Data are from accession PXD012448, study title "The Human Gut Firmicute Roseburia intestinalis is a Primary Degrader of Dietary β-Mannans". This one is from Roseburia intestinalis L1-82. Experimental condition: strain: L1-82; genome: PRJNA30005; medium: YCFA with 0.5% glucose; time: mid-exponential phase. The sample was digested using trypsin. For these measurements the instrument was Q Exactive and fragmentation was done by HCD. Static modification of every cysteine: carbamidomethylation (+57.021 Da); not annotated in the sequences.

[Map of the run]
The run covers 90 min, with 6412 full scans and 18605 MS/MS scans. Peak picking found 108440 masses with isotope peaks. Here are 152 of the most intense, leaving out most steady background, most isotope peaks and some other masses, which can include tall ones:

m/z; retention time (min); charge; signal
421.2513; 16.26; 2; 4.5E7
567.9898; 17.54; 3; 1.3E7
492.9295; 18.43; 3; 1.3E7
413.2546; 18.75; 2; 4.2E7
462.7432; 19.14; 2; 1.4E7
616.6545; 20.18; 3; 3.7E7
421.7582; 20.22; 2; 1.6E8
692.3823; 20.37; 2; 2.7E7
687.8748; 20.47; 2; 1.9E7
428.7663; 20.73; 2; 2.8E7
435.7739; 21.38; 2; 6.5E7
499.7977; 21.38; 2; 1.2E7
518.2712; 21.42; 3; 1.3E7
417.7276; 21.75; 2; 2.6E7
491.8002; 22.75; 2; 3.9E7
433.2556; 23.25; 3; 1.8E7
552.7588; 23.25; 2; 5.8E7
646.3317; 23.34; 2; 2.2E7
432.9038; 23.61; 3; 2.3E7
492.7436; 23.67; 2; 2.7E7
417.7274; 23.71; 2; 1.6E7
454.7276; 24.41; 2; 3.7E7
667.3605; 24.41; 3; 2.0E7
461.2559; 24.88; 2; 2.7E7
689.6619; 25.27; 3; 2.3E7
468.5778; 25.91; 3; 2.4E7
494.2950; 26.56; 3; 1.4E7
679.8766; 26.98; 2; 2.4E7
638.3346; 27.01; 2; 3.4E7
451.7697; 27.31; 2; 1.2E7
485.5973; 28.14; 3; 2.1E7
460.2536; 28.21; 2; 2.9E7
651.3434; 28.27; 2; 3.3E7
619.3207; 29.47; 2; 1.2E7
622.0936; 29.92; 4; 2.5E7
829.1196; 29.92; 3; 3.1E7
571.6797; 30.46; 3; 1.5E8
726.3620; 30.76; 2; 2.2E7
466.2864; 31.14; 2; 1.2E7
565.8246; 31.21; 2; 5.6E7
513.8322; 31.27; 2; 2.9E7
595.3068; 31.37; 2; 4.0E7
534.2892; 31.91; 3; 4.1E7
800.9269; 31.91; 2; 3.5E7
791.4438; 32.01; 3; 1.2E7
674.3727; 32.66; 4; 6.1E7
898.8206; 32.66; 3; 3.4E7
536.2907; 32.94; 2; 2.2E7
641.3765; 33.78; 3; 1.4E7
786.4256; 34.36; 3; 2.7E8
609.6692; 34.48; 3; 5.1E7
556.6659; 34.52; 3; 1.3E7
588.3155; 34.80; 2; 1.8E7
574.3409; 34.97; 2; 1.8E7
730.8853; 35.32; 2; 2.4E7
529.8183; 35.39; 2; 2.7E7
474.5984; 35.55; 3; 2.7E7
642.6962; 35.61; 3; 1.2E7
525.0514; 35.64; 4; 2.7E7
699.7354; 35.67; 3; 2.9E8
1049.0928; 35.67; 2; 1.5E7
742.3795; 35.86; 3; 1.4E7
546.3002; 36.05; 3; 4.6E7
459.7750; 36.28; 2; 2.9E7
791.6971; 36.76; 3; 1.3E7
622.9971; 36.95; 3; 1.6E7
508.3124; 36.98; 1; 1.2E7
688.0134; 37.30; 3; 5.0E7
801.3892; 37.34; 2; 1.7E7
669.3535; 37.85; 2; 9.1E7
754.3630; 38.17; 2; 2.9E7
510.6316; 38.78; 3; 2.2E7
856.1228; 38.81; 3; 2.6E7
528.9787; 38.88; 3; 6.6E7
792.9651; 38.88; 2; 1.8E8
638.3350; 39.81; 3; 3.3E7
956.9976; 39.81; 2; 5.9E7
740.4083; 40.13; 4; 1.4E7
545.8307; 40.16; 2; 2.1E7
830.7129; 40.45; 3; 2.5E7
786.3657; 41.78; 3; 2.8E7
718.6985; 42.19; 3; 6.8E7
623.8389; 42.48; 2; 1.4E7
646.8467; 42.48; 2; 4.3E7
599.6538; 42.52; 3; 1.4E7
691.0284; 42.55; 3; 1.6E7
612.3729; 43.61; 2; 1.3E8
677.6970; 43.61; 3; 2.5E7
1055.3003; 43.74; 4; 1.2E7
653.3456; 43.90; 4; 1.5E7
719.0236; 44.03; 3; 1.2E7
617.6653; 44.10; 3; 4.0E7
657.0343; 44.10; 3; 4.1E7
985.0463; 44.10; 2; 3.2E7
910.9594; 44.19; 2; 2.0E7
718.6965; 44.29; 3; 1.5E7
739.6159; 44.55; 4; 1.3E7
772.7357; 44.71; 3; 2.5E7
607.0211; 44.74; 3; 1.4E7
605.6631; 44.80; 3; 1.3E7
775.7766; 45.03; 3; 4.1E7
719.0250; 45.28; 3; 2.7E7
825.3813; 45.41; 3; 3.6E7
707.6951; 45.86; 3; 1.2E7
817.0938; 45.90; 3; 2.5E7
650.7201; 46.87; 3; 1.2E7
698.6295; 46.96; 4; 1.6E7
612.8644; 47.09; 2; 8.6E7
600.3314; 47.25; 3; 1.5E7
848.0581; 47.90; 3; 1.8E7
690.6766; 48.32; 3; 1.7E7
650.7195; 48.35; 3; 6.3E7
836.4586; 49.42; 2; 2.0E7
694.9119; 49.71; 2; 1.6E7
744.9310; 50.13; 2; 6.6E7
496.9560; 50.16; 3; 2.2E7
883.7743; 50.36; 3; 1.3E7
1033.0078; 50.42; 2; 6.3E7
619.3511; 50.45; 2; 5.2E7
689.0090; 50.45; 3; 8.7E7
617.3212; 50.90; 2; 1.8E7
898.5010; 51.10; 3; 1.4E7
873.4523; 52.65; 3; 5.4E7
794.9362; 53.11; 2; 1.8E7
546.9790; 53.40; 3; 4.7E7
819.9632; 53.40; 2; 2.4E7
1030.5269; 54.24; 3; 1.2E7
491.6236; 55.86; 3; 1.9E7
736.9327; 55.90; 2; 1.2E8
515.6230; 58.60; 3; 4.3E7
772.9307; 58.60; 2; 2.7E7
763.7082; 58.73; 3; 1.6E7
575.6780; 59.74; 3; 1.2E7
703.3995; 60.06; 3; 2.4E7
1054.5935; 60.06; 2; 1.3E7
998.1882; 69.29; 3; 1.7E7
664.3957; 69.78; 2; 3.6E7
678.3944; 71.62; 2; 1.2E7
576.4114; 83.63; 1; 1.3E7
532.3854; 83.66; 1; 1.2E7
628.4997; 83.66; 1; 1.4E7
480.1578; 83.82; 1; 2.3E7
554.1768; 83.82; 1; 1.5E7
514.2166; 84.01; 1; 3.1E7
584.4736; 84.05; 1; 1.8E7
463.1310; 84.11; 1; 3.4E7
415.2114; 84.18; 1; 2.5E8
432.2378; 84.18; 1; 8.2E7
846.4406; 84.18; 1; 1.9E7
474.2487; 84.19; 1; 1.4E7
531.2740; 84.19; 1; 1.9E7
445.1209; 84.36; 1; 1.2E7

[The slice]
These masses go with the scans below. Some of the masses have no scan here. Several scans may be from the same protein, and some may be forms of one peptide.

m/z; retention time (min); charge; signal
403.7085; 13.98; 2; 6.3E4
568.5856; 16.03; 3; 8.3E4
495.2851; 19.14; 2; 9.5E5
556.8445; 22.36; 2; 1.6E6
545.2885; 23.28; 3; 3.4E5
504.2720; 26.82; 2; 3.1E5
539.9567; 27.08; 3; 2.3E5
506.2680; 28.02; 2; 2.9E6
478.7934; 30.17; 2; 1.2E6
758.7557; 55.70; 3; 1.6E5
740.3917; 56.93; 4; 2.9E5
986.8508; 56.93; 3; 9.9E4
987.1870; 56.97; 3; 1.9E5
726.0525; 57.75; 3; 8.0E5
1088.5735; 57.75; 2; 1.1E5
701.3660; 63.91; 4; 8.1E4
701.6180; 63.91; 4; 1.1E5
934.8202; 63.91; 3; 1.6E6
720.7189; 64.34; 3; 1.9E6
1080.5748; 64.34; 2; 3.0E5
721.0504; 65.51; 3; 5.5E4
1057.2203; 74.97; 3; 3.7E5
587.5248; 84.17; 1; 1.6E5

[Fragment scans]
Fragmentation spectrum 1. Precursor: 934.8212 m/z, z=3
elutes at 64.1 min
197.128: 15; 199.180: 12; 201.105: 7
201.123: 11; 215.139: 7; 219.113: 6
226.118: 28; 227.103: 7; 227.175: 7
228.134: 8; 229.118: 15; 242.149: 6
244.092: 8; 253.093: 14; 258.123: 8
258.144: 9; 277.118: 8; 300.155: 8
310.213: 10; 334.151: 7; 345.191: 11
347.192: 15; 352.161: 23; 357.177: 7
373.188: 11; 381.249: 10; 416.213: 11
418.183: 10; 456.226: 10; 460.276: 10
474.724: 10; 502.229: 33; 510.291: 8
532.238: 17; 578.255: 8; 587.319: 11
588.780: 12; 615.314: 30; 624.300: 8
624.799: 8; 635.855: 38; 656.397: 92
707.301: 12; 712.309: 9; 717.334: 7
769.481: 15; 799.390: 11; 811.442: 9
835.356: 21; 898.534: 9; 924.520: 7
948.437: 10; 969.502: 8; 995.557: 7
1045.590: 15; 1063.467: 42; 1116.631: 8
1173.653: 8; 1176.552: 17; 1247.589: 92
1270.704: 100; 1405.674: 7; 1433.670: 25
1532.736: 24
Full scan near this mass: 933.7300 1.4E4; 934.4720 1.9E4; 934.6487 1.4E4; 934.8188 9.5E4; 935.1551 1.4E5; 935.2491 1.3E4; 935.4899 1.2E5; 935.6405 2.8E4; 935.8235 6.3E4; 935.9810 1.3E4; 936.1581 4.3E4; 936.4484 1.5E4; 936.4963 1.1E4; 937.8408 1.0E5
Ion assignments:
  347.192 y3
  460.276 y4
  656.397 y6
  769.481 y7
  1045.590 y9
  1116.631 y10
  1173.653 y11
  1270.704 y12
  635.855 y12²⁺
  253.093 b2
  352.161 b3
  578.255 b5
  707.301 b6
  835.356 b7
  418.183 b7²⁺
  948.437 b8
  474.724 b8²⁺
  1063.467 b9
  532.238 b9²⁺
  1176.552 b10
  588.780 b10²⁺
  1247.589 b11
  624.300 b11²⁺
  1433.670 b12
  717.334 b12²⁺
  1532.736 b13
  258.144 y2-H2O
  334.151 b3-H2O
  1405.674 a12
  197.128 int(VP)
  201.123 int(ID-CO)
  219.113 int(AF)
  226.118 int(PGA)
  227.103 int(PE)
  229.118 int(ID)
  242.149 int(QI)
  258.123 int(AW)
  277.118 int(FE)
  300.155 int(DLA)
  310.213 int(IPV)
  357.177 int(QID)
  373.188 int(PGAF)
  381.249 int(PVIA)
  502.229 int(PGAFE)
  510.291 int(PVIAE)
  615.314 int(PGAFEI)
  624.799 b11²⁺ iso1
ID: HDVPEEQIDLAWVPGAFEIPVIAEK (prob. 99%)
Source protein: 6,7-dimethyl-8-ribityllumazine synthase (ribH, C7GB09)

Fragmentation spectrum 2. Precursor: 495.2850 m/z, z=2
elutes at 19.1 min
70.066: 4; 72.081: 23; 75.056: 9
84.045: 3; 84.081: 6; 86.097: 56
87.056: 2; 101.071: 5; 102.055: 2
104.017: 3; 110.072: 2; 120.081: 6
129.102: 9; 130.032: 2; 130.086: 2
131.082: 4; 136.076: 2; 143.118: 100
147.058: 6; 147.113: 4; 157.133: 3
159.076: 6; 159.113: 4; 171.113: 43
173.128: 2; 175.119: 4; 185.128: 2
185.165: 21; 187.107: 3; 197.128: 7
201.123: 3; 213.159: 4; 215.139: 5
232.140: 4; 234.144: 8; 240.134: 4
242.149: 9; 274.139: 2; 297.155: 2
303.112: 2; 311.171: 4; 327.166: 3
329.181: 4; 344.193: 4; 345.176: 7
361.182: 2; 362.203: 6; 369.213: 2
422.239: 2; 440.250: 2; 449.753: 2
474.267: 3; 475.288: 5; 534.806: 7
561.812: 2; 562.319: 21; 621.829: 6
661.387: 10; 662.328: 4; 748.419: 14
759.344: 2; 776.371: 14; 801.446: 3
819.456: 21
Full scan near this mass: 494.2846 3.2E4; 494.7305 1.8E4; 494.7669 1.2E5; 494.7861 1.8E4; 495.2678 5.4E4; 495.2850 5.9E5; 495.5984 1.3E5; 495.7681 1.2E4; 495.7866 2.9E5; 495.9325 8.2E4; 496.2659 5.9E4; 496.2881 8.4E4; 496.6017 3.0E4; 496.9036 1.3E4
Ion assignments:
  147.113 y1
  234.144 y2
  362.203 y3
  475.288 y4
  562.319 y5
  661.387 y6
  748.419 y7
  819.456 y8
  171.113 b2
  242.149 b3
  329.181 b4
  129.102 y1-H2O
  130.086 y1-NH3
  344.193 y3-H2O
  345.176 y3-NH3
  801.446 y8-H2O
  311.171 b4-H2O
  143.118 a2
  131.082 int(AS-CO)
  157.133 int(IA-CO)
  159.076 int(AS)
  159.113 int(SV-CO)
  173.128 int(SL-CO)
  185.128 int(IA)
  187.107 int(SV)
  201.123 int(SL)
  274.139 int(SVS)
  72.081 immonium V
  84.045 immonium Q-NH3
  84.081 immonium K-NH3
  86.097 immonium L/I
  101.071 immonium Q
ID: GIASVSLQSK (prob. 99%)
Source protein: 6,7-dimethyl-8-ribityllumazine synthase (ribH, C7GB09)

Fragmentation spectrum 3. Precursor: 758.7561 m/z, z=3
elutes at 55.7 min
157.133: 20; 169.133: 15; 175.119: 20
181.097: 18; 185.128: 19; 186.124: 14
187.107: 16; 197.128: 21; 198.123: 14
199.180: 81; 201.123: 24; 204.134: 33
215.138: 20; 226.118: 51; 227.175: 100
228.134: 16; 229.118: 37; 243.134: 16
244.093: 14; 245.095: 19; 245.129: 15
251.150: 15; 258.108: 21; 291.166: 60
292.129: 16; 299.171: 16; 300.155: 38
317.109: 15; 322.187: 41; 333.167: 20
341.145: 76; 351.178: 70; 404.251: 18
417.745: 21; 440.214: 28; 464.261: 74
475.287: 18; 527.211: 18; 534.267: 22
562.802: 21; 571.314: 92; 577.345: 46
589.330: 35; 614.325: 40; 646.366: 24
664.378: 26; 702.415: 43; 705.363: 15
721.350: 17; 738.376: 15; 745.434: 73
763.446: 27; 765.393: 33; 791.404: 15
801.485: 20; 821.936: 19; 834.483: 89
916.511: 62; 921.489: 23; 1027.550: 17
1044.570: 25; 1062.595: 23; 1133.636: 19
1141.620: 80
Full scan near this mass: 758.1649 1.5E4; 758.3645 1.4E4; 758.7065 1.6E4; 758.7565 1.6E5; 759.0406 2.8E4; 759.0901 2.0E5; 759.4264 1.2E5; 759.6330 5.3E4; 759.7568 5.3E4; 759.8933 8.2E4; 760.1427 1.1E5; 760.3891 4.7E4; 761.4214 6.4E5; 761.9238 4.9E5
Ion assignments:
  204.134 y2
  291.166 y3
  404.251 y4
  475.287 y5
  589.330 y6
  702.415 y7
  801.485 y8
  916.511 y9
  1044.570 y10
  1141.620 y11
  571.314 y11²⁺
  351.178 b3
  464.261 b4
  577.345 b5
  664.378 b6
  763.446 b7
  834.483 b8
  417.745 b8²⁺
  1062.595 b10
  1133.636 b11
  187.107 y2-NH3
  1027.550 y10-NH3
  562.802 y11-NH3²⁺
  333.167 b3-H2O
  646.366 b6-H2O
  745.434 b7-H2O
  186.124 a2
  157.133 int(AI-CO)
  185.128 int(AI)
  198.123 int(PQ-CO)
  199.180 int(II-CO)
  201.123 int(IS)
  226.118 int(PQ)
  227.175 int(II)
  228.134 int(IN)
  229.118 int(ID)
  244.093 int(QD)
  251.150 int(HI)
  299.171 int(INA)
  300.155 int(AID)
  341.145 int(PQD)
  440.214 int(PQDV)
ID: NVHIISVAIDAPQDVINALSGK (prob. 99%)
Source protein: Putative iron-only hydrogenase system regulator (RIL182_02665, C7GER4)

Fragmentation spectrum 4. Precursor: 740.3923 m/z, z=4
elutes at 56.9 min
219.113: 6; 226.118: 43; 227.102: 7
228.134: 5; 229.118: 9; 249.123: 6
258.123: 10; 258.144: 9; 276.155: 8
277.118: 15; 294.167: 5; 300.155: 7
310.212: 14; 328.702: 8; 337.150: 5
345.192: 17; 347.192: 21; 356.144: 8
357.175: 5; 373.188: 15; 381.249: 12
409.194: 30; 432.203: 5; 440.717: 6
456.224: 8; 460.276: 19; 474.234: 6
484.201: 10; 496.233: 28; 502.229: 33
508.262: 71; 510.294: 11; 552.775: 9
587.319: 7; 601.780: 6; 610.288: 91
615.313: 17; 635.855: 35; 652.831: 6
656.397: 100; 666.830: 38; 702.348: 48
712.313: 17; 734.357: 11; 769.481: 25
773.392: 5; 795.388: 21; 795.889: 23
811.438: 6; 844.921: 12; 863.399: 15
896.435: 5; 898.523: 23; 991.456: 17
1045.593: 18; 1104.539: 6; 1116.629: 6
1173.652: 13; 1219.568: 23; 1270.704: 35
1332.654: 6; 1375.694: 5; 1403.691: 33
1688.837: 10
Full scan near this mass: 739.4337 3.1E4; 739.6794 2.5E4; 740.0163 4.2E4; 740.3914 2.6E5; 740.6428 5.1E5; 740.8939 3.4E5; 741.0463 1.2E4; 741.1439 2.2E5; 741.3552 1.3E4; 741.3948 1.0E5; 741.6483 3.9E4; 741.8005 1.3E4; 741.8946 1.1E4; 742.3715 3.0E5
Relative to scan 1, the neutral mass is about 156.10 Da heavier. The peaks in common include scan 1's y4, y6, y7, y9, y10, y11, y12 and y12²⁺. Shifted by that mass: scan 1's b2 to 409.194 (b3 here), b3 to 508.262 (b4 here), b5 to 734.357 (b6 here), b6 to 863.399 (b7 here), b7 to 991.456 (b8 here).
Ion assignments:
  276.155 y2
  347.192 y3
  460.276 y4
  656.397 y6
  328.702 y6²⁺
  769.481 y7
  898.523 y8
  1045.593 y9
  1116.629 y10
  1173.652 y11
  1270.704 y12
  635.855 y12²⁺
  294.167 b2
  409.194 b3
  508.262 b4
  734.357 b6
  863.399 b7
  432.203 b7²⁺
  991.456 b8
  496.233 b8²⁺
  1104.539 b9
  552.775 b9²⁺
  1219.568 b10
  610.288 b10²⁺
  1332.654 b11
  666.830 b11²⁺
  1403.691 b12
  702.348 b12²⁺
  795.388 b13²⁺
  1688.837 b14
  844.921 b14²⁺
  258.144 y2-H2O
  601.780 b10-NH3²⁺
  1375.694 a12
  219.113 int(AF)
  226.118 int(PGA)
  227.102 int(PE)
  229.118 int(ID)
  249.123 int(FE-CO)
  258.123 int(AW)
  277.118 int(FE)
  300.155 int(DLA)
  310.212 int(IPV)
  356.144 int(PEE)
  357.175 int(QID)
  373.188 int(PGAF)
  381.249 int(PVIA)
  484.201 int(PEEQ)
  502.229 int(PGAFE)
  510.294 int(PVIAE)
  615.313 int(PGAFEI)
  712.313 int(PEEQID)
  795.889 b13²⁺ iso1
ID: RHDVPEEQIDLAWVPGAFEIPVIAEK (prob. 99%)
Source protein: 6,7-dimethyl-8-ribityllumazine synthase (ribH, C7GB09)

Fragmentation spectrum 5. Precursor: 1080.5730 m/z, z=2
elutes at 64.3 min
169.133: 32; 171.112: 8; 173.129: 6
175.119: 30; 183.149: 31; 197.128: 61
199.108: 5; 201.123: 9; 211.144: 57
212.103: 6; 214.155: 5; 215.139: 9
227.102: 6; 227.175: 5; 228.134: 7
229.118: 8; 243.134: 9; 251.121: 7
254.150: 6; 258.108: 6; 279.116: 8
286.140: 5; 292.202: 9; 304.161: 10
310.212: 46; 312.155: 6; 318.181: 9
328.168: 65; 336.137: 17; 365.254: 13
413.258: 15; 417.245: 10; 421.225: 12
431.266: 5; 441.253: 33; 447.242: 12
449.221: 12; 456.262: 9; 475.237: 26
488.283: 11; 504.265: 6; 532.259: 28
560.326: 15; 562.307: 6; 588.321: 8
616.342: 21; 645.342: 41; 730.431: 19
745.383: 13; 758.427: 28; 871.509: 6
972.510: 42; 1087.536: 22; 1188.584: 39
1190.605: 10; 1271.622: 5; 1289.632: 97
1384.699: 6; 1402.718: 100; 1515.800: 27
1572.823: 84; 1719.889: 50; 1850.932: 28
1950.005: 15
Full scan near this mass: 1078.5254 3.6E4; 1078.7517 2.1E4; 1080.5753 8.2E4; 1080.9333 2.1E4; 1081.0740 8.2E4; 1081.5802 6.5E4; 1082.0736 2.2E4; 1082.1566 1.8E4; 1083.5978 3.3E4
Ion assignments:
  175.119 y1
  304.161 y2
  417.245 y3
  488.283 y4
  616.342 y5
  745.383 y6
  972.510 y8
  1087.536 y9
  1188.584 y10
  1289.632 y11
  1402.718 y12
  1515.800 y13
  1572.823 y14
  1719.889 y15
  1850.932 y16
  1950.005 y17
  211.144 b2
  310.212 b3
  441.253 b4
  588.321 b5
  645.342 b6
  758.427 b7
  871.509 b8
  1271.622 y11-H2O
  1384.699 y12-H2O
  292.202 b3-H2O
  183.149 a2
  413.258 a4
  560.326 a5
  730.431 a7
  169.133 int(PV-CO)
  171.112 int(GI)
  197.128 int(PV)
  215.139 int(LT)
  227.175 int(IL)
  228.134 int(NI)
  243.134 int(IE)
  251.121 int(MF-CO)
  258.108 int(EQ)
  279.116 int(MF)
  318.181 int(FGI)
  328.168 int(PVM)
  336.137 int(MFG)
  431.266 int(FGIL)
  449.221 int(MFGI)
  475.237 int(PVMF)
  532.259 int(PVMFG)
ID: IPVMFGILTTDNIEQAIER (prob. 99%)
Source protein: 6,7-dimethyl-8-ribityllumazine synthase (ribH, C7GB09)

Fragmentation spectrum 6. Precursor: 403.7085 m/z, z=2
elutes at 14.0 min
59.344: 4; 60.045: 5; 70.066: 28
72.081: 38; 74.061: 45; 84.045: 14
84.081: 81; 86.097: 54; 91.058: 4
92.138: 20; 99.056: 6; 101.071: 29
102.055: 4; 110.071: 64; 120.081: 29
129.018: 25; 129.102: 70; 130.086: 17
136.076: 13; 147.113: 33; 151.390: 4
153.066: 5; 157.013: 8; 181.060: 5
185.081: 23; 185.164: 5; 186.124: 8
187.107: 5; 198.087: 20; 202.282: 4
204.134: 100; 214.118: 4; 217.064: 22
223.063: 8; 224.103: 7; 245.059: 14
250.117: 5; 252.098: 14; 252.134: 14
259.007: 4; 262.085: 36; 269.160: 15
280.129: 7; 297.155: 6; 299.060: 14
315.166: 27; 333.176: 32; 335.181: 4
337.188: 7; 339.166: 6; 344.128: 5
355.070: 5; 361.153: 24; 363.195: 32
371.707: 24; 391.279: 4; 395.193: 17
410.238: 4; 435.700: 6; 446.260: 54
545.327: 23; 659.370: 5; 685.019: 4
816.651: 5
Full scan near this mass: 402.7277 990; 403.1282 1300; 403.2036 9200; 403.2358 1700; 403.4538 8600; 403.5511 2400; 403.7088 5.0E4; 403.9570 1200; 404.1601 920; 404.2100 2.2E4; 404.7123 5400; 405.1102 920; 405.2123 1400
Ion assignments:
  147.113 y1
  204.134 y2
  333.176 y3
  446.260 y4
  545.327 y5
  659.370 y6
  262.085 b2
  361.153 b3
  129.102 y1-H2O
  130.086 y1-NH3
  186.124 y2-H2O
  187.107 y2-NH3
  315.166 y3-H2O
  198.087 b2-CH4SO
  245.059 b2-NH3
  297.155 b3-CH4SO
  344.128 b3-NH3
  410.238 b4-CH4SO
  371.707 p-CH4SO²⁺
  395.193 p-NH3²⁺
  72.081 immonium V
  84.045 immonium E-H2O
  84.081 immonium K-NH3
  86.097 immonium L/I
  102.055 immonium E
ID: M(+15.99)NVLEGK (prob. 99%)
Source protein: 6,7-dimethyl-8-ribityllumazine synthase (ribH, C7GB09)

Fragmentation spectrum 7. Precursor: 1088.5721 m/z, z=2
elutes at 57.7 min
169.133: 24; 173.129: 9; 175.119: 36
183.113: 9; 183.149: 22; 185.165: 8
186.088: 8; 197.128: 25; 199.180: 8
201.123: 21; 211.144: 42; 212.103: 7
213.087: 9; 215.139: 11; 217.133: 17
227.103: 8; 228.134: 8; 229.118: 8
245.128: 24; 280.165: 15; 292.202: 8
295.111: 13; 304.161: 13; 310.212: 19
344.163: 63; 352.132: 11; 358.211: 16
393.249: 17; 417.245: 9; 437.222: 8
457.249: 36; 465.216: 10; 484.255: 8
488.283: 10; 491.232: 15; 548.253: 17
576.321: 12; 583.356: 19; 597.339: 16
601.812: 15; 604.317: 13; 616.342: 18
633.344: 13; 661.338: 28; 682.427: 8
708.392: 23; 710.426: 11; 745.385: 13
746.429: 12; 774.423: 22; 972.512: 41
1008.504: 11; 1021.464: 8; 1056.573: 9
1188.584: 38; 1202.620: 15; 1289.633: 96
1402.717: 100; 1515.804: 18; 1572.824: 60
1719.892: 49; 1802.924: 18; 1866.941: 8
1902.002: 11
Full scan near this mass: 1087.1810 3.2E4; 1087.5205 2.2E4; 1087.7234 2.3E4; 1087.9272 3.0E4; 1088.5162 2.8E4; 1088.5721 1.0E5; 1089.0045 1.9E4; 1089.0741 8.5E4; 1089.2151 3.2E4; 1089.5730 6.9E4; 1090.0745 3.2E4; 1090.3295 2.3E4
Against scan 5, this peptide measures about 16.00 Da heavier. Recurring here: that scan's y6, y8, y10, y11, y12, y13, y14 and y15. Shifted by that mass: that scan's b4 to 457.249, b5 to 604.317, b6 to 661.338, b7 to 774.423, y16 to 1866.941.
Ion assignments:
  175.119 y1
  304.161 y2
  417.245 y3
  488.283 y4
  616.342 y5
  745.385 y6
  972.512 y8
  1188.584 y10
  1289.633 y11
  1402.717 y12
  1515.804 y13
  1572.824 y14
  1719.892 y15
  1866.941 y16
  211.144 b2
  310.212 b3
  457.249 b4
  604.317 b5
  661.338 b6
  774.423 b7
  1802.924 y16-CH4SO
  1902.002 y17-CH4SO
  292.202 b3-H2O
  393.249 b4-CH4SO
  597.339 b6-CH4SO
  710.426 b7-CH4SO
  183.149 a2
  576.321 a5
  633.344 a6
  746.429 a7
  1056.573 p-CH4SO²⁺
  169.133 int(PV-CO)
  197.128 int(PV)
  215.139 int(LT)
  228.134 int(NI)
  295.111 int(M(+15.99)F)
  344.163 int(PVM(+15.99))
  352.132 int(M(+15.99)FG)
  465.216 int(M(+15.99)FGI)
  491.232 int(PVM(+15.99)F)
  548.253 int(PVM(+15.99)FG)
ID: IPVM(+15.99)FGILTTDNIEQAIER (prob. 99%)
Source protein: 6,7-dimethyl-8-ribityllumazine synthase (ribH, C7GB09)

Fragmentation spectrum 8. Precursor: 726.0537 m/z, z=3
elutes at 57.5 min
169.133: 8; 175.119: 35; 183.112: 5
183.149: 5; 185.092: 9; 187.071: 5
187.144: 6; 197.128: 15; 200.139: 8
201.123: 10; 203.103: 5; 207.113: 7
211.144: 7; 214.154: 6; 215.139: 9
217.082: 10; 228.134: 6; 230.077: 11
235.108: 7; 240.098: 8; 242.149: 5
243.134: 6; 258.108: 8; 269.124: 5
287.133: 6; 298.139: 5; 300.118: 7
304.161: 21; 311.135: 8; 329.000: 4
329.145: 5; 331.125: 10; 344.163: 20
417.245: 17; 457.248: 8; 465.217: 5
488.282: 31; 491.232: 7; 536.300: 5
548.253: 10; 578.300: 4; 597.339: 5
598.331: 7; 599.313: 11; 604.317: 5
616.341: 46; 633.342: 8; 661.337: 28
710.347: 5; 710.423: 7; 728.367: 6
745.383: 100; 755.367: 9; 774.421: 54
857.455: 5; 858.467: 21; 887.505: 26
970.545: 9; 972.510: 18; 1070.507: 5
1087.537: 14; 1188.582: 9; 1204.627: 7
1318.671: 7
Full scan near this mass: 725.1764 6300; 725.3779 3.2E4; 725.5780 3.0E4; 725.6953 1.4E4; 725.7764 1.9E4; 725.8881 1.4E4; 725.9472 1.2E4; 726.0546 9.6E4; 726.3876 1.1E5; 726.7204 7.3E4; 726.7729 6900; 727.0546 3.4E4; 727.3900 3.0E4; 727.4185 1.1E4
The same neutral mass as scan 7, at another charge and at about the same time. The peaks in common include that scan's y1, y2, y3, y4, y5, y6, y8 and y10.
Ion assignments:
  175.119 y1
  304.161 y2
  417.245 y3
  488.282 y4
  616.341 y5
  745.383 y6
  858.467 y7
  972.510 y8
  1087.537 y9
  1188.582 y10
  211.144 b2
  457.248 b4
  604.317 b5
  661.337 b6
  774.421 b7
  887.505 b8
  1204.627 b11
  1318.671 b12
  287.133 y2-NH3
  598.331 y5-H2O
  599.313 y5-NH3
  1070.507 y9-NH3
  597.339 b6-CH4SO
  710.423 b7-CH4SO
  970.545 b9-H2O
  183.149 a2
  633.342 a6
  169.133 int(PV-CO)
  185.092 int(TT-H2O)
  187.144 int(LT-CO)
  197.128 int(PV)
  200.139 int(NI-CO)
  203.103 int(TT)
  215.139 int(LT)
  217.082 int(TD)
  228.134 int(NI)
  230.077 int(DN)
  240.098 int(EQ-H2O)
  243.134 int(IE)
  258.108 int(EQ)
  311.135 int(EQA-H2O)
  329.145 int(EQA)
  331.125 int(TDN)
  344.163 int(PVM(+15.99))
  465.217 int(M(+15.99)FGI)
  491.232 int(PVM(+15.99)F)
  548.253 int(PVM(+15.99)FG)
ID: IPVM(+15.99)FGILTTDNIEQAIER (prob. 99%)
Source protein: 6,7-dimethyl-8-ribityllumazine synthase (ribH, C7GB09)

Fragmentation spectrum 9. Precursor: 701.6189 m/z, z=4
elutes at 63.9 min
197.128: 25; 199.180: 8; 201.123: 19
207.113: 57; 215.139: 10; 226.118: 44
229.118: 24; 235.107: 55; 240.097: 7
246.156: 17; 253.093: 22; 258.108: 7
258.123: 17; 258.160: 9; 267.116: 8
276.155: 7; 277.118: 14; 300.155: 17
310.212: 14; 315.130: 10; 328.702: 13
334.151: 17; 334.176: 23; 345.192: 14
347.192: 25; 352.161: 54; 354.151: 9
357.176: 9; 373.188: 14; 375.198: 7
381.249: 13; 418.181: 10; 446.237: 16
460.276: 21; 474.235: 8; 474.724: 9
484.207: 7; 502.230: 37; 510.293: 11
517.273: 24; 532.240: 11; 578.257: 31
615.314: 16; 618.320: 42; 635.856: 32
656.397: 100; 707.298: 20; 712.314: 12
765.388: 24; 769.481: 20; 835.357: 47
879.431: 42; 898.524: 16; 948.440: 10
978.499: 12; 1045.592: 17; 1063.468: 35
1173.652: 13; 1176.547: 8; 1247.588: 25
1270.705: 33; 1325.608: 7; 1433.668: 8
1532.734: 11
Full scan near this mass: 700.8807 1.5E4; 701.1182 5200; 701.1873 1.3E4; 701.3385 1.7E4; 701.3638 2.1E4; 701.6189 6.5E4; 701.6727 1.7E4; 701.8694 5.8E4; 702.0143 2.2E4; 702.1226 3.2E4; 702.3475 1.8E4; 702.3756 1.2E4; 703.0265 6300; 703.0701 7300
Ion assignments:
  276.155 y2
  347.192 y3
  460.276 y4
  656.397 y6
  328.702 y6²⁺
  769.481 y7
  898.524 y8
  1045.592 y9
  1173.652 y11
  1270.705 y12
  635.856 y12²⁺
  253.093 b2
  352.161 b3
  578.257 b5
  707.298 b6
  354.151 b6²⁺
  835.357 b7
  418.181 b7²⁺
  948.440 b8
  474.724 b8²⁺
  1063.468 b9
  532.240 b9²⁺
  1176.547 b10
  1247.588 b11
  1433.668 b12
  1532.734 b13
  879.431 b16²⁺
  334.151 b3-H2O
  197.128 int(VP)
  201.123 int(ID-CO)
  226.118 int(PGA)
  229.118 int(ID)
  240.097 int(EQ-H2O)
  258.108 int(EQ)
  258.123 int(AW)
  277.118 int(FE)
  300.155 int(DLA)
  310.212 int(IPV)
  357.176 int(QID)
  373.188 int(PGAF)
  381.249 int(PVIA)
  502.230 int(PGAFE)
  510.293 int(PVIAE)
  615.314 int(PGAFEI)
  712.314 int(PEEQID)
ID: HDVPEEQIDLAWVPGAFEIPVIAEK at M+1 (prob. 99%)
Source protein: 6,7-dimethyl-8-ribityllumazine synthase (ribH, C7GB09)

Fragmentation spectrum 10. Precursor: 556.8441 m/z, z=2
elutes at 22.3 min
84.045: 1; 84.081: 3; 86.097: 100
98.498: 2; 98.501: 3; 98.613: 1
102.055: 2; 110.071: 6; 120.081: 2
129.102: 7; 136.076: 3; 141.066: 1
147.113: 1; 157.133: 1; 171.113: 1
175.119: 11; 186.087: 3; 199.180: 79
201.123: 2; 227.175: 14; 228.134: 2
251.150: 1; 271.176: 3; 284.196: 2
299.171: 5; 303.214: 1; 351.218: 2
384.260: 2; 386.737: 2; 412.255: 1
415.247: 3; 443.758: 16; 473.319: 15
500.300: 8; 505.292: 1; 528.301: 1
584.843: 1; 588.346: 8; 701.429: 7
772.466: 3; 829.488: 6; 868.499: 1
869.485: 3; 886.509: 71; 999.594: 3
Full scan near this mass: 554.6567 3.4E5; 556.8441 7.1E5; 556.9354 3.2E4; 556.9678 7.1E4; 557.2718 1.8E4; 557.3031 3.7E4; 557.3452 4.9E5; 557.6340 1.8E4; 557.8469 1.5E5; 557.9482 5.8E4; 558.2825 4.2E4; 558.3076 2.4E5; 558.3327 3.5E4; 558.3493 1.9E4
Ion assignments:
  175.119 y1
  303.214 y2
  473.319 y4
  588.346 y5
  701.429 y6
  351.218 y6²⁺
  772.466 y7
  386.737 y7²⁺
  829.488 y8
  415.247 y8²⁺
  886.509 y9
  443.758 y9²⁺
  999.594 y10
  500.300 y10²⁺
  227.175 b2
  284.196 b3
  412.255 b5
  868.499 y9-H2O
  869.485 y9-NH3
  199.180 a2
  384.260 a5
  171.113 int(IG)
  186.087 int(GGA)
  228.134 int(IGG)
  299.171 int(IGGA)
  84.081 immonium K-NH3
  86.097 immonium L/I
ID: LIGGALDGLKR (prob. 99%)
Source protein: 6,7-dimethyl-8-ribityllumazine synthase (ribH, C7GB09)

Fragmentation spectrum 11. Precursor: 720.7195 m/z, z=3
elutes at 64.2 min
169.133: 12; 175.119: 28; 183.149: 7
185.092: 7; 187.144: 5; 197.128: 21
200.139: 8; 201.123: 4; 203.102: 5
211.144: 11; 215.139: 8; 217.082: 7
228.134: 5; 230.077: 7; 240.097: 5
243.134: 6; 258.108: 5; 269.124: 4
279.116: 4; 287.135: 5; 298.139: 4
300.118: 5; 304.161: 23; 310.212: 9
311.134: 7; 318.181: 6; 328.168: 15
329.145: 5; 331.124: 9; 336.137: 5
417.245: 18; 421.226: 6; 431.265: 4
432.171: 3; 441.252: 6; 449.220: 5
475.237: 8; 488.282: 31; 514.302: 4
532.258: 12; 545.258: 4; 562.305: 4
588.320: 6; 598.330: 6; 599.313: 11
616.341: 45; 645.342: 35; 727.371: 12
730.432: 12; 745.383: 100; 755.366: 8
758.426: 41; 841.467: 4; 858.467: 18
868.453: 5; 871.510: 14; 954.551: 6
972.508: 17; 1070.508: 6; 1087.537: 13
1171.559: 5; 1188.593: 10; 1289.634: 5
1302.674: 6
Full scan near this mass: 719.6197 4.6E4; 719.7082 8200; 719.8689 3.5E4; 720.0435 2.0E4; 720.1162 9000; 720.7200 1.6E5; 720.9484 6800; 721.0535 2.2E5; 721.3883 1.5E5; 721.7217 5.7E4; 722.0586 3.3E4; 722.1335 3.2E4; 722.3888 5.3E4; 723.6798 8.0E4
Same neutral mass as scan 5, at another charge and at about the same time. Recurring here: scan 5's y3, y4, y5, y6, y8, y9, y10 and y11.
Ion assignments:
  175.119 y1
  304.161 y2
  417.245 y3
  488.282 y4
  616.341 y5
  745.383 y6
  858.467 y7
  972.508 y8
  1087.537 y9
  1188.593 y10
  1289.634 y11
  211.144 b2
  310.212 b3
  441.252 b4
  588.320 b5
  645.342 b6
  758.426 b7
  871.510 b8
  1302.674 b12
  287.135 y2-NH3
  598.330 y5-H2O
  599.313 y5-NH3
  727.371 y6-H2O
  421.226 y7-NH3²⁺
  1070.508 y9-NH3
  1171.559 y10-NH3
  954.551 b9-H2O
  183.149 a2
  730.432 a7
  169.133 int(PV-CO)
  185.092 int(TT-H2O)
  187.144 int(LT-CO)
  197.128 int(PV)
  200.139 int(NI-CO)
  203.102 int(TT)
  215.139 int(LT)
  217.082 int(TD)
  228.134 int(NI)
  230.077 int(DN)
  240.097 int(EQ-H2O)
  243.134 int(IE)
  258.108 int(EQ)
  279.116 int(MF)
  311.134 int(EQA-H2O)
  318.181 int(FGI)
  328.168 int(PVM)
  329.145 int(EQA)
  331.124 int(TDN)
  336.137 int(MFG)
  431.265 int(FGIL)
  432.171 int(TTDN)
  449.220 int(MFGI)
  475.237 int(PVMF)
  532.258 int(PVMFG)
ID: IPVMFGILTTDNIEQAIER (prob. 99%)
Source protein: 6,7-dimethyl-8-ribityllumazine synthase (ribH, C7GB09)

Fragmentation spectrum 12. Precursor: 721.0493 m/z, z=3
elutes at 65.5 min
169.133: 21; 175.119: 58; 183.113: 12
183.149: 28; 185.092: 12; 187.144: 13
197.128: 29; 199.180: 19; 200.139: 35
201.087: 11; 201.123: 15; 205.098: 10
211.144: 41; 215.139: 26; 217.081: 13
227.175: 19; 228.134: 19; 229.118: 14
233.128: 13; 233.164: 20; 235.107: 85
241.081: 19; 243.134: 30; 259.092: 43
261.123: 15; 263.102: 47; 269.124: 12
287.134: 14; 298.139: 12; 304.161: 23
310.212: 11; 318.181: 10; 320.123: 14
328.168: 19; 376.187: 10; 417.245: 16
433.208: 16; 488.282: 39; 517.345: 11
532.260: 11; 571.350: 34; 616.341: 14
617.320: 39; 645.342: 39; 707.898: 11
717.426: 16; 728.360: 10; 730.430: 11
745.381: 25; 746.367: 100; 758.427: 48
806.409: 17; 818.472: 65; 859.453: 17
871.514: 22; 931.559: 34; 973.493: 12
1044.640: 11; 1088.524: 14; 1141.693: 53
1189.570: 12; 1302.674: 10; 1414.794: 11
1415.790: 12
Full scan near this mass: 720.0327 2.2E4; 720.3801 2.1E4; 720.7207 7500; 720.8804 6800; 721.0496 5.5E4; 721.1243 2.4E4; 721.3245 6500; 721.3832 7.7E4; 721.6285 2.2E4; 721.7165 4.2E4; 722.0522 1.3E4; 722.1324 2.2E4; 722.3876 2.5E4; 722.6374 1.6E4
Compared with scan 11, the neutral mass is about 0.99 Da heavier. Recurring here: scan 11's b6, b7, b8, b12, y1, y2, y3 and y4. Moved by the same mass: scan 11's y5 to 617.320, y6 to 746.367, y7 to 859.453, y8 to 973.493, y9 to 1088.524.
Ion assignments:
  175.119 y1
  304.161 y2
  417.245 y3
  488.282 y4
  617.320 y5
  746.367 y6
  859.453 y7
  973.493 y8
  1088.524 y9
  1189.570 y10
  211.144 b2
  310.212 b3
  645.342 b6
  758.427 b7
  871.514 b8
  1302.674 b12
  287.134 y2-NH3
  728.360 y6-H2O
  183.149 a2
  730.430 a7
  318.181 int(FGI)
  328.168 int(PVM)
  532.260 int(PVMFG)
ID: IPVMFGILTTDNIEQ(+0.98)AIER (prob. 98%)
Source protein: 6,7-dimethyl-8-ribityllumazine synthase (ribH, C7GB09)

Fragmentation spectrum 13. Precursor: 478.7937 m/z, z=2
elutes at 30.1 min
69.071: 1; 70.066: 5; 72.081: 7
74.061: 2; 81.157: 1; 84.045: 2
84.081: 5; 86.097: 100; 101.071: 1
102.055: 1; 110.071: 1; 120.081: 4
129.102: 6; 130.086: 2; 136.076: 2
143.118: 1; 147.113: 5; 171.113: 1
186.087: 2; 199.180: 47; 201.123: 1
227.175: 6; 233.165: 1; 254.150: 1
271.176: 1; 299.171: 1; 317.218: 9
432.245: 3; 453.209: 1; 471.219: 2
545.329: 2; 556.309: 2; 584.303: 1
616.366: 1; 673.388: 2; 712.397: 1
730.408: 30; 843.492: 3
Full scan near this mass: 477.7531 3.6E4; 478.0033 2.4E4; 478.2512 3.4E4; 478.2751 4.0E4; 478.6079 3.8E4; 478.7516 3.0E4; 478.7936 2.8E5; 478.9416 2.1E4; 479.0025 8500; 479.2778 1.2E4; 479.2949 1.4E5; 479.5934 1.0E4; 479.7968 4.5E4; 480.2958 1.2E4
Compared with scan 10, this peptide measures about 156.10 Da lighter. The peaks in common include scan 10's b2. Shifted by that mass: that scan's y2 to 147.113 (y1 here), y4 to 317.218 (y3 here), y5 to 432.245 (y4 here), y6 to 545.329 (y5 here), y7 to 616.366 (y6 here).
Ion assignments:
  147.113 y1
  317.218 y3
  432.245 y4
  545.329 y5
  616.366 y6
  673.388 y7
  730.408 y8
  843.492 y9
  227.175 b2
  129.102 y1-H2O
  130.086 y1-NH3
  712.397 y8-H2O
  199.180 a2
  143.118 int(IG-CO)
  171.113 int(IG)
  186.087 int(GGA)
  299.171 int(IGGA)
  84.081 immonium K-NH3
  86.097 immonium L/I
ID: LIGGALDGLK (prob. 99%)
Source protein: 6,7-dimethyl-8-ribityllumazine synthase (ribH, C7GB09)

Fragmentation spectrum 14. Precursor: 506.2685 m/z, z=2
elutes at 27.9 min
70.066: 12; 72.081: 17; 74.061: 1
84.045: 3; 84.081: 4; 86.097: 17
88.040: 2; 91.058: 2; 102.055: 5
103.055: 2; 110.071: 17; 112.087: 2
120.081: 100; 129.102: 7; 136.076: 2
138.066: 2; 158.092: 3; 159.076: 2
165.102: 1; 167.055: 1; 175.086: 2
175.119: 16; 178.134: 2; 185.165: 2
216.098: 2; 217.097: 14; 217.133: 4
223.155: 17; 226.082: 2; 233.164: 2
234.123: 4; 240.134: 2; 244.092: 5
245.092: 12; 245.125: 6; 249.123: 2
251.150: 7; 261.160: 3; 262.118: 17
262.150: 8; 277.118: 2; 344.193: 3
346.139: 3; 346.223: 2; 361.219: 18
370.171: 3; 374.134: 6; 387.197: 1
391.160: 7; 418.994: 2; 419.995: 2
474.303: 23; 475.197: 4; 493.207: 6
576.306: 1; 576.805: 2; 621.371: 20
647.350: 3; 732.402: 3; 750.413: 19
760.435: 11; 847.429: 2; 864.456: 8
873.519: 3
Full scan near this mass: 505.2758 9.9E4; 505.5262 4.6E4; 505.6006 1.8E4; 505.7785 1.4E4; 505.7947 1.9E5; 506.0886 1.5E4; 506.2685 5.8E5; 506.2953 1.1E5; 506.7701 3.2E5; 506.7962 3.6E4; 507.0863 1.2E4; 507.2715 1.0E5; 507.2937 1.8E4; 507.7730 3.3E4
Ion assignments:
  175.119 y1
  262.150 y2
  361.219 y3
  474.303 y4
  621.371 y5
  750.413 y6
  864.456 y7
  262.118 b2
  391.160 b3
  158.092 y1-NH3
  245.125 y2-NH3
  344.193 y3-NH3
  732.402 y6-H2O
  847.429 y7-NH3
  245.092 b2-NH3
  374.134 b3-NH3
  234.123 a2
  216.098 int(NE-CO)
  226.082 int(NE-H2O)
  233.164 int(FI-CO)
  244.092 int(NE)
  249.123 int(EF-CO)
  261.160 int(FI)
  277.118 int(EF)
  72.081 immonium V
  84.045 immonium E-H2O
  86.097 immonium L/I
  102.055 immonium E
  112.087 immonium R-NH3
  120.081 immonium F
ID: FNEFIVSR (prob. 99%)
Source protein: 6,7-dimethyl-8-ribityllumazine synthase (ribH, C7GB09)
Probable second peptide in the scan: HILFIPDR, charge 2, m/z 505.79; its peaks: b2 251.150, y3 387.197, y5 647.350, y6 760.435, y7 873.519

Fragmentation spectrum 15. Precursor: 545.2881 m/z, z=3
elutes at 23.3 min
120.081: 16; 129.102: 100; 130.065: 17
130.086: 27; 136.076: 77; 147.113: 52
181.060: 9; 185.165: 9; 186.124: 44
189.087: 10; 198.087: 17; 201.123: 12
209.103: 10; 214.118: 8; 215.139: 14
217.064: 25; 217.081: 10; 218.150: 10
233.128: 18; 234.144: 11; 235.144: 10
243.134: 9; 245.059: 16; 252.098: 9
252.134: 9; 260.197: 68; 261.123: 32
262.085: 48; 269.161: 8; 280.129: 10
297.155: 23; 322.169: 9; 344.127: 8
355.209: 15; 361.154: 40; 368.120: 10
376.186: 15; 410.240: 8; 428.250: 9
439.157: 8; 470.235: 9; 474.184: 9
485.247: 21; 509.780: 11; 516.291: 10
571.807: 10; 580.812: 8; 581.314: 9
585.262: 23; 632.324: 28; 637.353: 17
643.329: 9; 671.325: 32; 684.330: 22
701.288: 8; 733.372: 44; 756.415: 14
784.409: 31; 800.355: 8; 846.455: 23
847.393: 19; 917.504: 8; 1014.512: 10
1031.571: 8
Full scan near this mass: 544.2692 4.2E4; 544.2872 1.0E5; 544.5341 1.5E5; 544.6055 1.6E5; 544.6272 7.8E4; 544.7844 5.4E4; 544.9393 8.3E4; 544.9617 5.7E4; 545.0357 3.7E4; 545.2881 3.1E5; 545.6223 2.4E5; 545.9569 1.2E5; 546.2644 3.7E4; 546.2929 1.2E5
Relative to scan 6, the neutral mass is about 827.44 Da heavier. The peaks in common include scan 6's b2, b3 and y1. Moved by the same mass: that scan's y2 to 1031.571 (y10 here).
Ion assignments:
  147.113 y1
  260.197 y2
  632.324 y6
  733.372 y7
  846.455 y8
  1031.571 y10
  516.291 y10²⁺
  580.812 y11²⁺
  637.353 y12²⁺
  262.085 b2
  361.154 b3
  129.102 y1-H2O
  130.086 y1-NH3
  571.807 y11-H2O²⁺
  198.087 b2-CH4SO
  245.059 b2-NH3
  297.155 b3-CH4SO
  344.127 b3-NH3
  410.240 b4-CH4SO
  428.250 int(LEGK)
  581.314 y11²⁺ iso1
ID: M(+15.99)NVLEGKLTGAEDIK (prob. 99%)
Source protein: 6,7-dimethyl-8-ribityllumazine synthase (ribH, C7GB09)
Probable second peptide in the scan: NVRDWLYVDDHAK, charge 3, m/z 544.27; its peaks: b2 214.118, y2 218.150, y3 355.209, y4 470.235, b4 485.247, y5 585.262, b5 671.325, y6 684.330, b6 784.409, y7 847.393

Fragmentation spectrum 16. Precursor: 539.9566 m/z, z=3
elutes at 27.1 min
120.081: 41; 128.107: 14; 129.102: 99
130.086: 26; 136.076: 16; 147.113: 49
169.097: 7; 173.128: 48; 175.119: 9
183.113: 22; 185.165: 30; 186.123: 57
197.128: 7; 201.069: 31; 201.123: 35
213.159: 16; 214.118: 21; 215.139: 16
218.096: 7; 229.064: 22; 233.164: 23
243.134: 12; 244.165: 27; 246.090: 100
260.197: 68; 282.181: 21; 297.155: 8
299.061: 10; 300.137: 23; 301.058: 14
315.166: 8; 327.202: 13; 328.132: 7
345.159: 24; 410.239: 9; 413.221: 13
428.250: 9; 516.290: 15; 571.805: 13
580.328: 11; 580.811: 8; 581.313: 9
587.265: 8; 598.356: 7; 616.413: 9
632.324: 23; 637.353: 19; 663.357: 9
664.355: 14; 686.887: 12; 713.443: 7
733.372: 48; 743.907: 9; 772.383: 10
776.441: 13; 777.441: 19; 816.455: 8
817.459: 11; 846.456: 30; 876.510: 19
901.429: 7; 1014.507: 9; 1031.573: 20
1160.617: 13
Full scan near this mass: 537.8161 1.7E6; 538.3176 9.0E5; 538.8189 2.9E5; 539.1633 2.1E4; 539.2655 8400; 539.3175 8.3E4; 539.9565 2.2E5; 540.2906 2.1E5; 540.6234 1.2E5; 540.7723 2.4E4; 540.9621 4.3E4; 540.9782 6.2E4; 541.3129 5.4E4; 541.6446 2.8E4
Relative to scan 15, the neutral mass is about 15.99 Da lighter. Recurring here: scan 15's y2, y6, y7, y8, y10, y10²⁺, y11²⁺ and y12²⁺. Moved by the same mass: that scan's b2 to 246.090, b3 to 345.159.
Ion assignments:
  147.113 y1
  260.197 y2
  632.324 y6
  733.372 y7
  846.456 y8
  1031.573 y10
  516.290 y10²⁺
  1160.617 y11
  580.811 y11²⁺
  637.353 y12²⁺
  686.887 y13²⁺
  743.907 y14²⁺
  246.090 b2
  345.159 b3
  129.102 y1-H2O
  130.086 y1-NH3
  571.805 y11-H2O²⁺
  229.064 b2-NH3
  328.132 b3-NH3
  218.096 a2
  297.155 int(EGK-H2O)
  315.166 int(EGK)
  327.202 int(NVL)
  428.250 int(LEGK)
  581.313 y11²⁺ iso1
ID: MNVLEGKLTGAEDIK (prob. 99%)
Source protein: 6,7-dimethyl-8-ribityllumazine synthase (ribH, C7GB09)

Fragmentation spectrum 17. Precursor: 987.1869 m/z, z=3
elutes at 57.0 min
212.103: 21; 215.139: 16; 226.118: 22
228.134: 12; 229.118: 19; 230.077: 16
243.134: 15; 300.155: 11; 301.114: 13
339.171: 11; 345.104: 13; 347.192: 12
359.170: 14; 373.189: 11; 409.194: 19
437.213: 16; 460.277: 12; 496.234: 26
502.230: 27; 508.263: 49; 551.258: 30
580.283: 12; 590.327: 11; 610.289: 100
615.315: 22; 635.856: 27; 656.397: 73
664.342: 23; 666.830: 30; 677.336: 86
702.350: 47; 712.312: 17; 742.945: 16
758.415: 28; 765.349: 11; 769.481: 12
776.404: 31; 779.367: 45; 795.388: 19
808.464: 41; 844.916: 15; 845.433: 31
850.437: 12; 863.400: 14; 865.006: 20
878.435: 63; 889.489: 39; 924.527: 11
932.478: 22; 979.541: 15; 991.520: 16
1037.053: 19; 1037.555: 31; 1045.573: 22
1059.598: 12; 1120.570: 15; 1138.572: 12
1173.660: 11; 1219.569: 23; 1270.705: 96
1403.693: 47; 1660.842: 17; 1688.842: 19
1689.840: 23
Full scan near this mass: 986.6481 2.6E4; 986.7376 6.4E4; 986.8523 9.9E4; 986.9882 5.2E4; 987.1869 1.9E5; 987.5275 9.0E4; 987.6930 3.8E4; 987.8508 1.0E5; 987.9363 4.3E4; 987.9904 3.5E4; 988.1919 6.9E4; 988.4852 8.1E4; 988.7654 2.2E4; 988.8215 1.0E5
Ion assignments:
  347.192 y3
  460.277 y4
  656.397 y6
  769.481 y7
  1173.660 y11
  1270.705 y12
  635.856 y12²⁺
  409.194 b3
  508.263 b4
  863.400 b7
  496.234 b8²⁺
  1219.569 b10
  610.289 b10²⁺
  666.830 b11²⁺
  1403.693 b12
  702.350 b12²⁺
  795.388 b13²⁺
  1688.842 b14
  844.916 b14²⁺
  359.170 b6-NH3²⁺
  1660.842 a14
  215.139 int(EI-CO)
  226.118 int(PGA)
  229.118 int(ID)
  243.134 int(EI)
  300.155 int(DLA)
  373.189 int(PGAF)
  502.230 int(PGAFE)
  615.315 int(PGAFEI)
  712.312 int(PEEQID)
  1689.840 b14 iso1
ID: RHDVPEEQIDLAWVPGAFEIPVIAEK at M+1 (prob. 99%)
Source protein: 6,7-dimethyl-8-ribityllumazine synthase (ribH, C7GB09)

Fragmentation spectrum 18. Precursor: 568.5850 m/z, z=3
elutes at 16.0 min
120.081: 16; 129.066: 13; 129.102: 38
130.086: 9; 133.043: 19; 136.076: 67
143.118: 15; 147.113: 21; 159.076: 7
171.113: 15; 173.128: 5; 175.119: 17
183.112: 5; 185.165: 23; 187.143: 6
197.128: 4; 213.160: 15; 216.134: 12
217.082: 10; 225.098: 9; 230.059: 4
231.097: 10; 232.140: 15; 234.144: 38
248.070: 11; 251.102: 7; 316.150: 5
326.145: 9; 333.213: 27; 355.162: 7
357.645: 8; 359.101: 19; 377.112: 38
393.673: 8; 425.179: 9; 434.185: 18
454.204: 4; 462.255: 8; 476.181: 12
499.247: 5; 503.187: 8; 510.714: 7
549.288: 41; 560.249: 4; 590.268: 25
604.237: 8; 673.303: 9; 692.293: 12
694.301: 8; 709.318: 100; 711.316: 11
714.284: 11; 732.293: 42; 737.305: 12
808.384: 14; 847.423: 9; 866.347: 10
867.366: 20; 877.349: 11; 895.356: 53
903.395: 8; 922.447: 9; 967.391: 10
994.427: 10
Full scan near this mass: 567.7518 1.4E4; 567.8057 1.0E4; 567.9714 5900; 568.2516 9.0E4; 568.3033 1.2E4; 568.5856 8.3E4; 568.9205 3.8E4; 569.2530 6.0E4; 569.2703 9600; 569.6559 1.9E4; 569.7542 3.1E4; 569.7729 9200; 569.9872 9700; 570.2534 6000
Ion assignments:
  147.113 y1
  234.144 y2
  333.213 y3
  462.255 y4
  549.288 y5
  709.318 y6
  355.162 y6²⁺
  808.384 y7
  129.066 b2
  454.204 b5
  732.293 b7
  895.356 b8
  994.427 b9
  129.102 y1-H2O
  130.086 y1-NH3
  216.134 y2-H2O
  692.293 y6-NH3
  714.284 b7-H2O
  357.645 b7-H2O²⁺
  877.349 b8-H2O
  867.366 a8
  217.082 int(SE)
  225.098 int(SH)
  230.059 int(CS-H2O)
  248.070 int(CS)
  316.150 int(SEV)
  326.145 int(TSH)
  359.101 int(CSE-H2O)
  377.112 int(CSE)
  476.181 int(VCSE)
  503.187 int(SHYD)
  133.043 immonium C(cam)
  136.076 immonium Y
ID: GATSHYDYVCSEVSK at M+1 (prob. 99%)
Source protein: 6,7-dimethyl-8-ribityllumazine synthase (ribH, C7GB09)

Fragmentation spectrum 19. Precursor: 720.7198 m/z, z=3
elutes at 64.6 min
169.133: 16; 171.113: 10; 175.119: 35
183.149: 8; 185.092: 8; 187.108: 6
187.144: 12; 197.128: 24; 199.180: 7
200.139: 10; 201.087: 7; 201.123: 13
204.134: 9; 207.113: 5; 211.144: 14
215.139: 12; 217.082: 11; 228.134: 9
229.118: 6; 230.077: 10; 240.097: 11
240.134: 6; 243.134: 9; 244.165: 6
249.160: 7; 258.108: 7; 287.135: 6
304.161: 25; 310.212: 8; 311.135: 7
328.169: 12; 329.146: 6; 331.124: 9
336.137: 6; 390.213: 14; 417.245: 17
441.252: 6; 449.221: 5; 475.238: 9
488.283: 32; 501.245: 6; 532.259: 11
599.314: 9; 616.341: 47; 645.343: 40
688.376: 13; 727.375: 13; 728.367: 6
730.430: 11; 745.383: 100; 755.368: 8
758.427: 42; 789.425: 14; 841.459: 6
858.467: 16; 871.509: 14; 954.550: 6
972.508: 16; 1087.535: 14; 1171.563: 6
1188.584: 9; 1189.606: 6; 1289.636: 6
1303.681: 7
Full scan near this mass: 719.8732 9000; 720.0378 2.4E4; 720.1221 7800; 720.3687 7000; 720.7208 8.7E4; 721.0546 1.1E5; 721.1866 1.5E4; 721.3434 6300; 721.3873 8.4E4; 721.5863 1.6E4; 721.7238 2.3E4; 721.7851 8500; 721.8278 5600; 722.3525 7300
The same precursor as scan 11 and at about the same time. Shared peaks include scan 11's y4, y5, y6, y7, y8, y9, y10 and y11.
Ion assignments:
  175.119 y1
  304.161 y2
  417.245 y3
  488.283 y4
  616.341 y5
  745.383 y6
  858.467 y7
  972.508 y8
  1087.535 y9
  1188.584 y10
  1289.636 y11
  211.144 b2
  310.212 b3
  441.252 b4
  645.343 b6
  758.427 b7
  871.509 b8
  287.135 y2-NH3
  599.314 y5-NH3
  727.375 y6-H2O
  1171.563 y10-NH3
  954.550 b9-H2O
  183.149 a2
  730.430 a7
  169.133 int(PV-CO)
  171.113 int(GI)
  187.144 int(LT-CO)
  197.128 int(PV)
  200.139 int(NI-CO)
  215.139 int(LT)
  217.082 int(TD)
  228.134 int(NI)
  230.077 int(DN)
  240.097 int(EQ-H2O)
  243.134 int(IE)
  258.108 int(EQ)
  311.135 int(EQA-H2O)
  328.169 int(PVM)
  329.146 int(EQA)
  331.124 int(TDN)
  336.137 int(MFG)
  449.221 int(MFGI)
  475.238 int(PVMF)
  532.259 int(PVMFG)
ID: IPVMFGILTTDNIEQAIER (prob. 99%)
Source protein: 6,7-dimethyl-8-ribityllumazine synthase (ribH, C7GB09)

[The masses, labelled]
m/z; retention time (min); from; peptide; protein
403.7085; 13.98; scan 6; M(+15.99)NVLEGK; ribH
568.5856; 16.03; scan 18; GATSHYDYVCSEVSK at M+1; ribH
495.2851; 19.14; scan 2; GIASVSLQSK; ribH
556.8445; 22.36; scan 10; LIGGALDGLKR; ribH
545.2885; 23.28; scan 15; M(+15.99)NVLEGKLTGAEDIK; ribH
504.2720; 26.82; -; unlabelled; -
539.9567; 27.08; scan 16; MNVLEGKLTGAEDIK; ribH
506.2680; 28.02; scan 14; FNEFIVSR; ribH
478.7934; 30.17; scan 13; LIGGALDGLK; ribH
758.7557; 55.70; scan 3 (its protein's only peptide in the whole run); NVHIISVAIDAPQDVINALSGK; Putative iron-only hydrogenase system regulator (C7GER4) (rests on one peptide)
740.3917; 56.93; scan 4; RHDVPEEQIDLAWVPGAFEIPVIAEK; ribH
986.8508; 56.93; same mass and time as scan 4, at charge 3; RHDVPEEQIDLAWVPGAFEIPVIAEK; ribH
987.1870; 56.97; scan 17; RHDVPEEQIDLAWVPGAFEIPVIAEK at M+1; ribH
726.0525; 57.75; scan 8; IPVM(+15.99)FGILTTDNIEQAIER; ribH
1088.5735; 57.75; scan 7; IPVM(+15.99)FGILTTDNIEQAIER; ribH
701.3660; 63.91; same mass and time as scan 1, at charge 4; HDVPEEQIDLAWVPGAFEIPVIAEK; ribH
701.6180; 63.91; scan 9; HDVPEEQIDLAWVPGAFEIPVIAEK at M+1; ribH
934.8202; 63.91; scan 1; HDVPEEQIDLAWVPGAFEIPVIAEK; ribH
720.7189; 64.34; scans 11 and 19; IPVMFGILTTDNIEQAIER; ribH
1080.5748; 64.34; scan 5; IPVMFGILTTDNIEQAIER; ribH
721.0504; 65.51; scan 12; IPVMFGILTTDNIEQ(+0.98)AIER; ribH
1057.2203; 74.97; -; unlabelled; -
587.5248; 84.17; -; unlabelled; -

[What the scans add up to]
- Scans 1, 2, 4, 5, 6, 7, 8, 9, 10, 11, 12, 13, 14, 15, 16, 17, 18 and 19: 10 peptides of 6,7-dimethyl-8-ribityllumazine synthase (ribH, C7GB09). These scans cover residues 1-15, 23-66 and 85-128 of its 156 residues.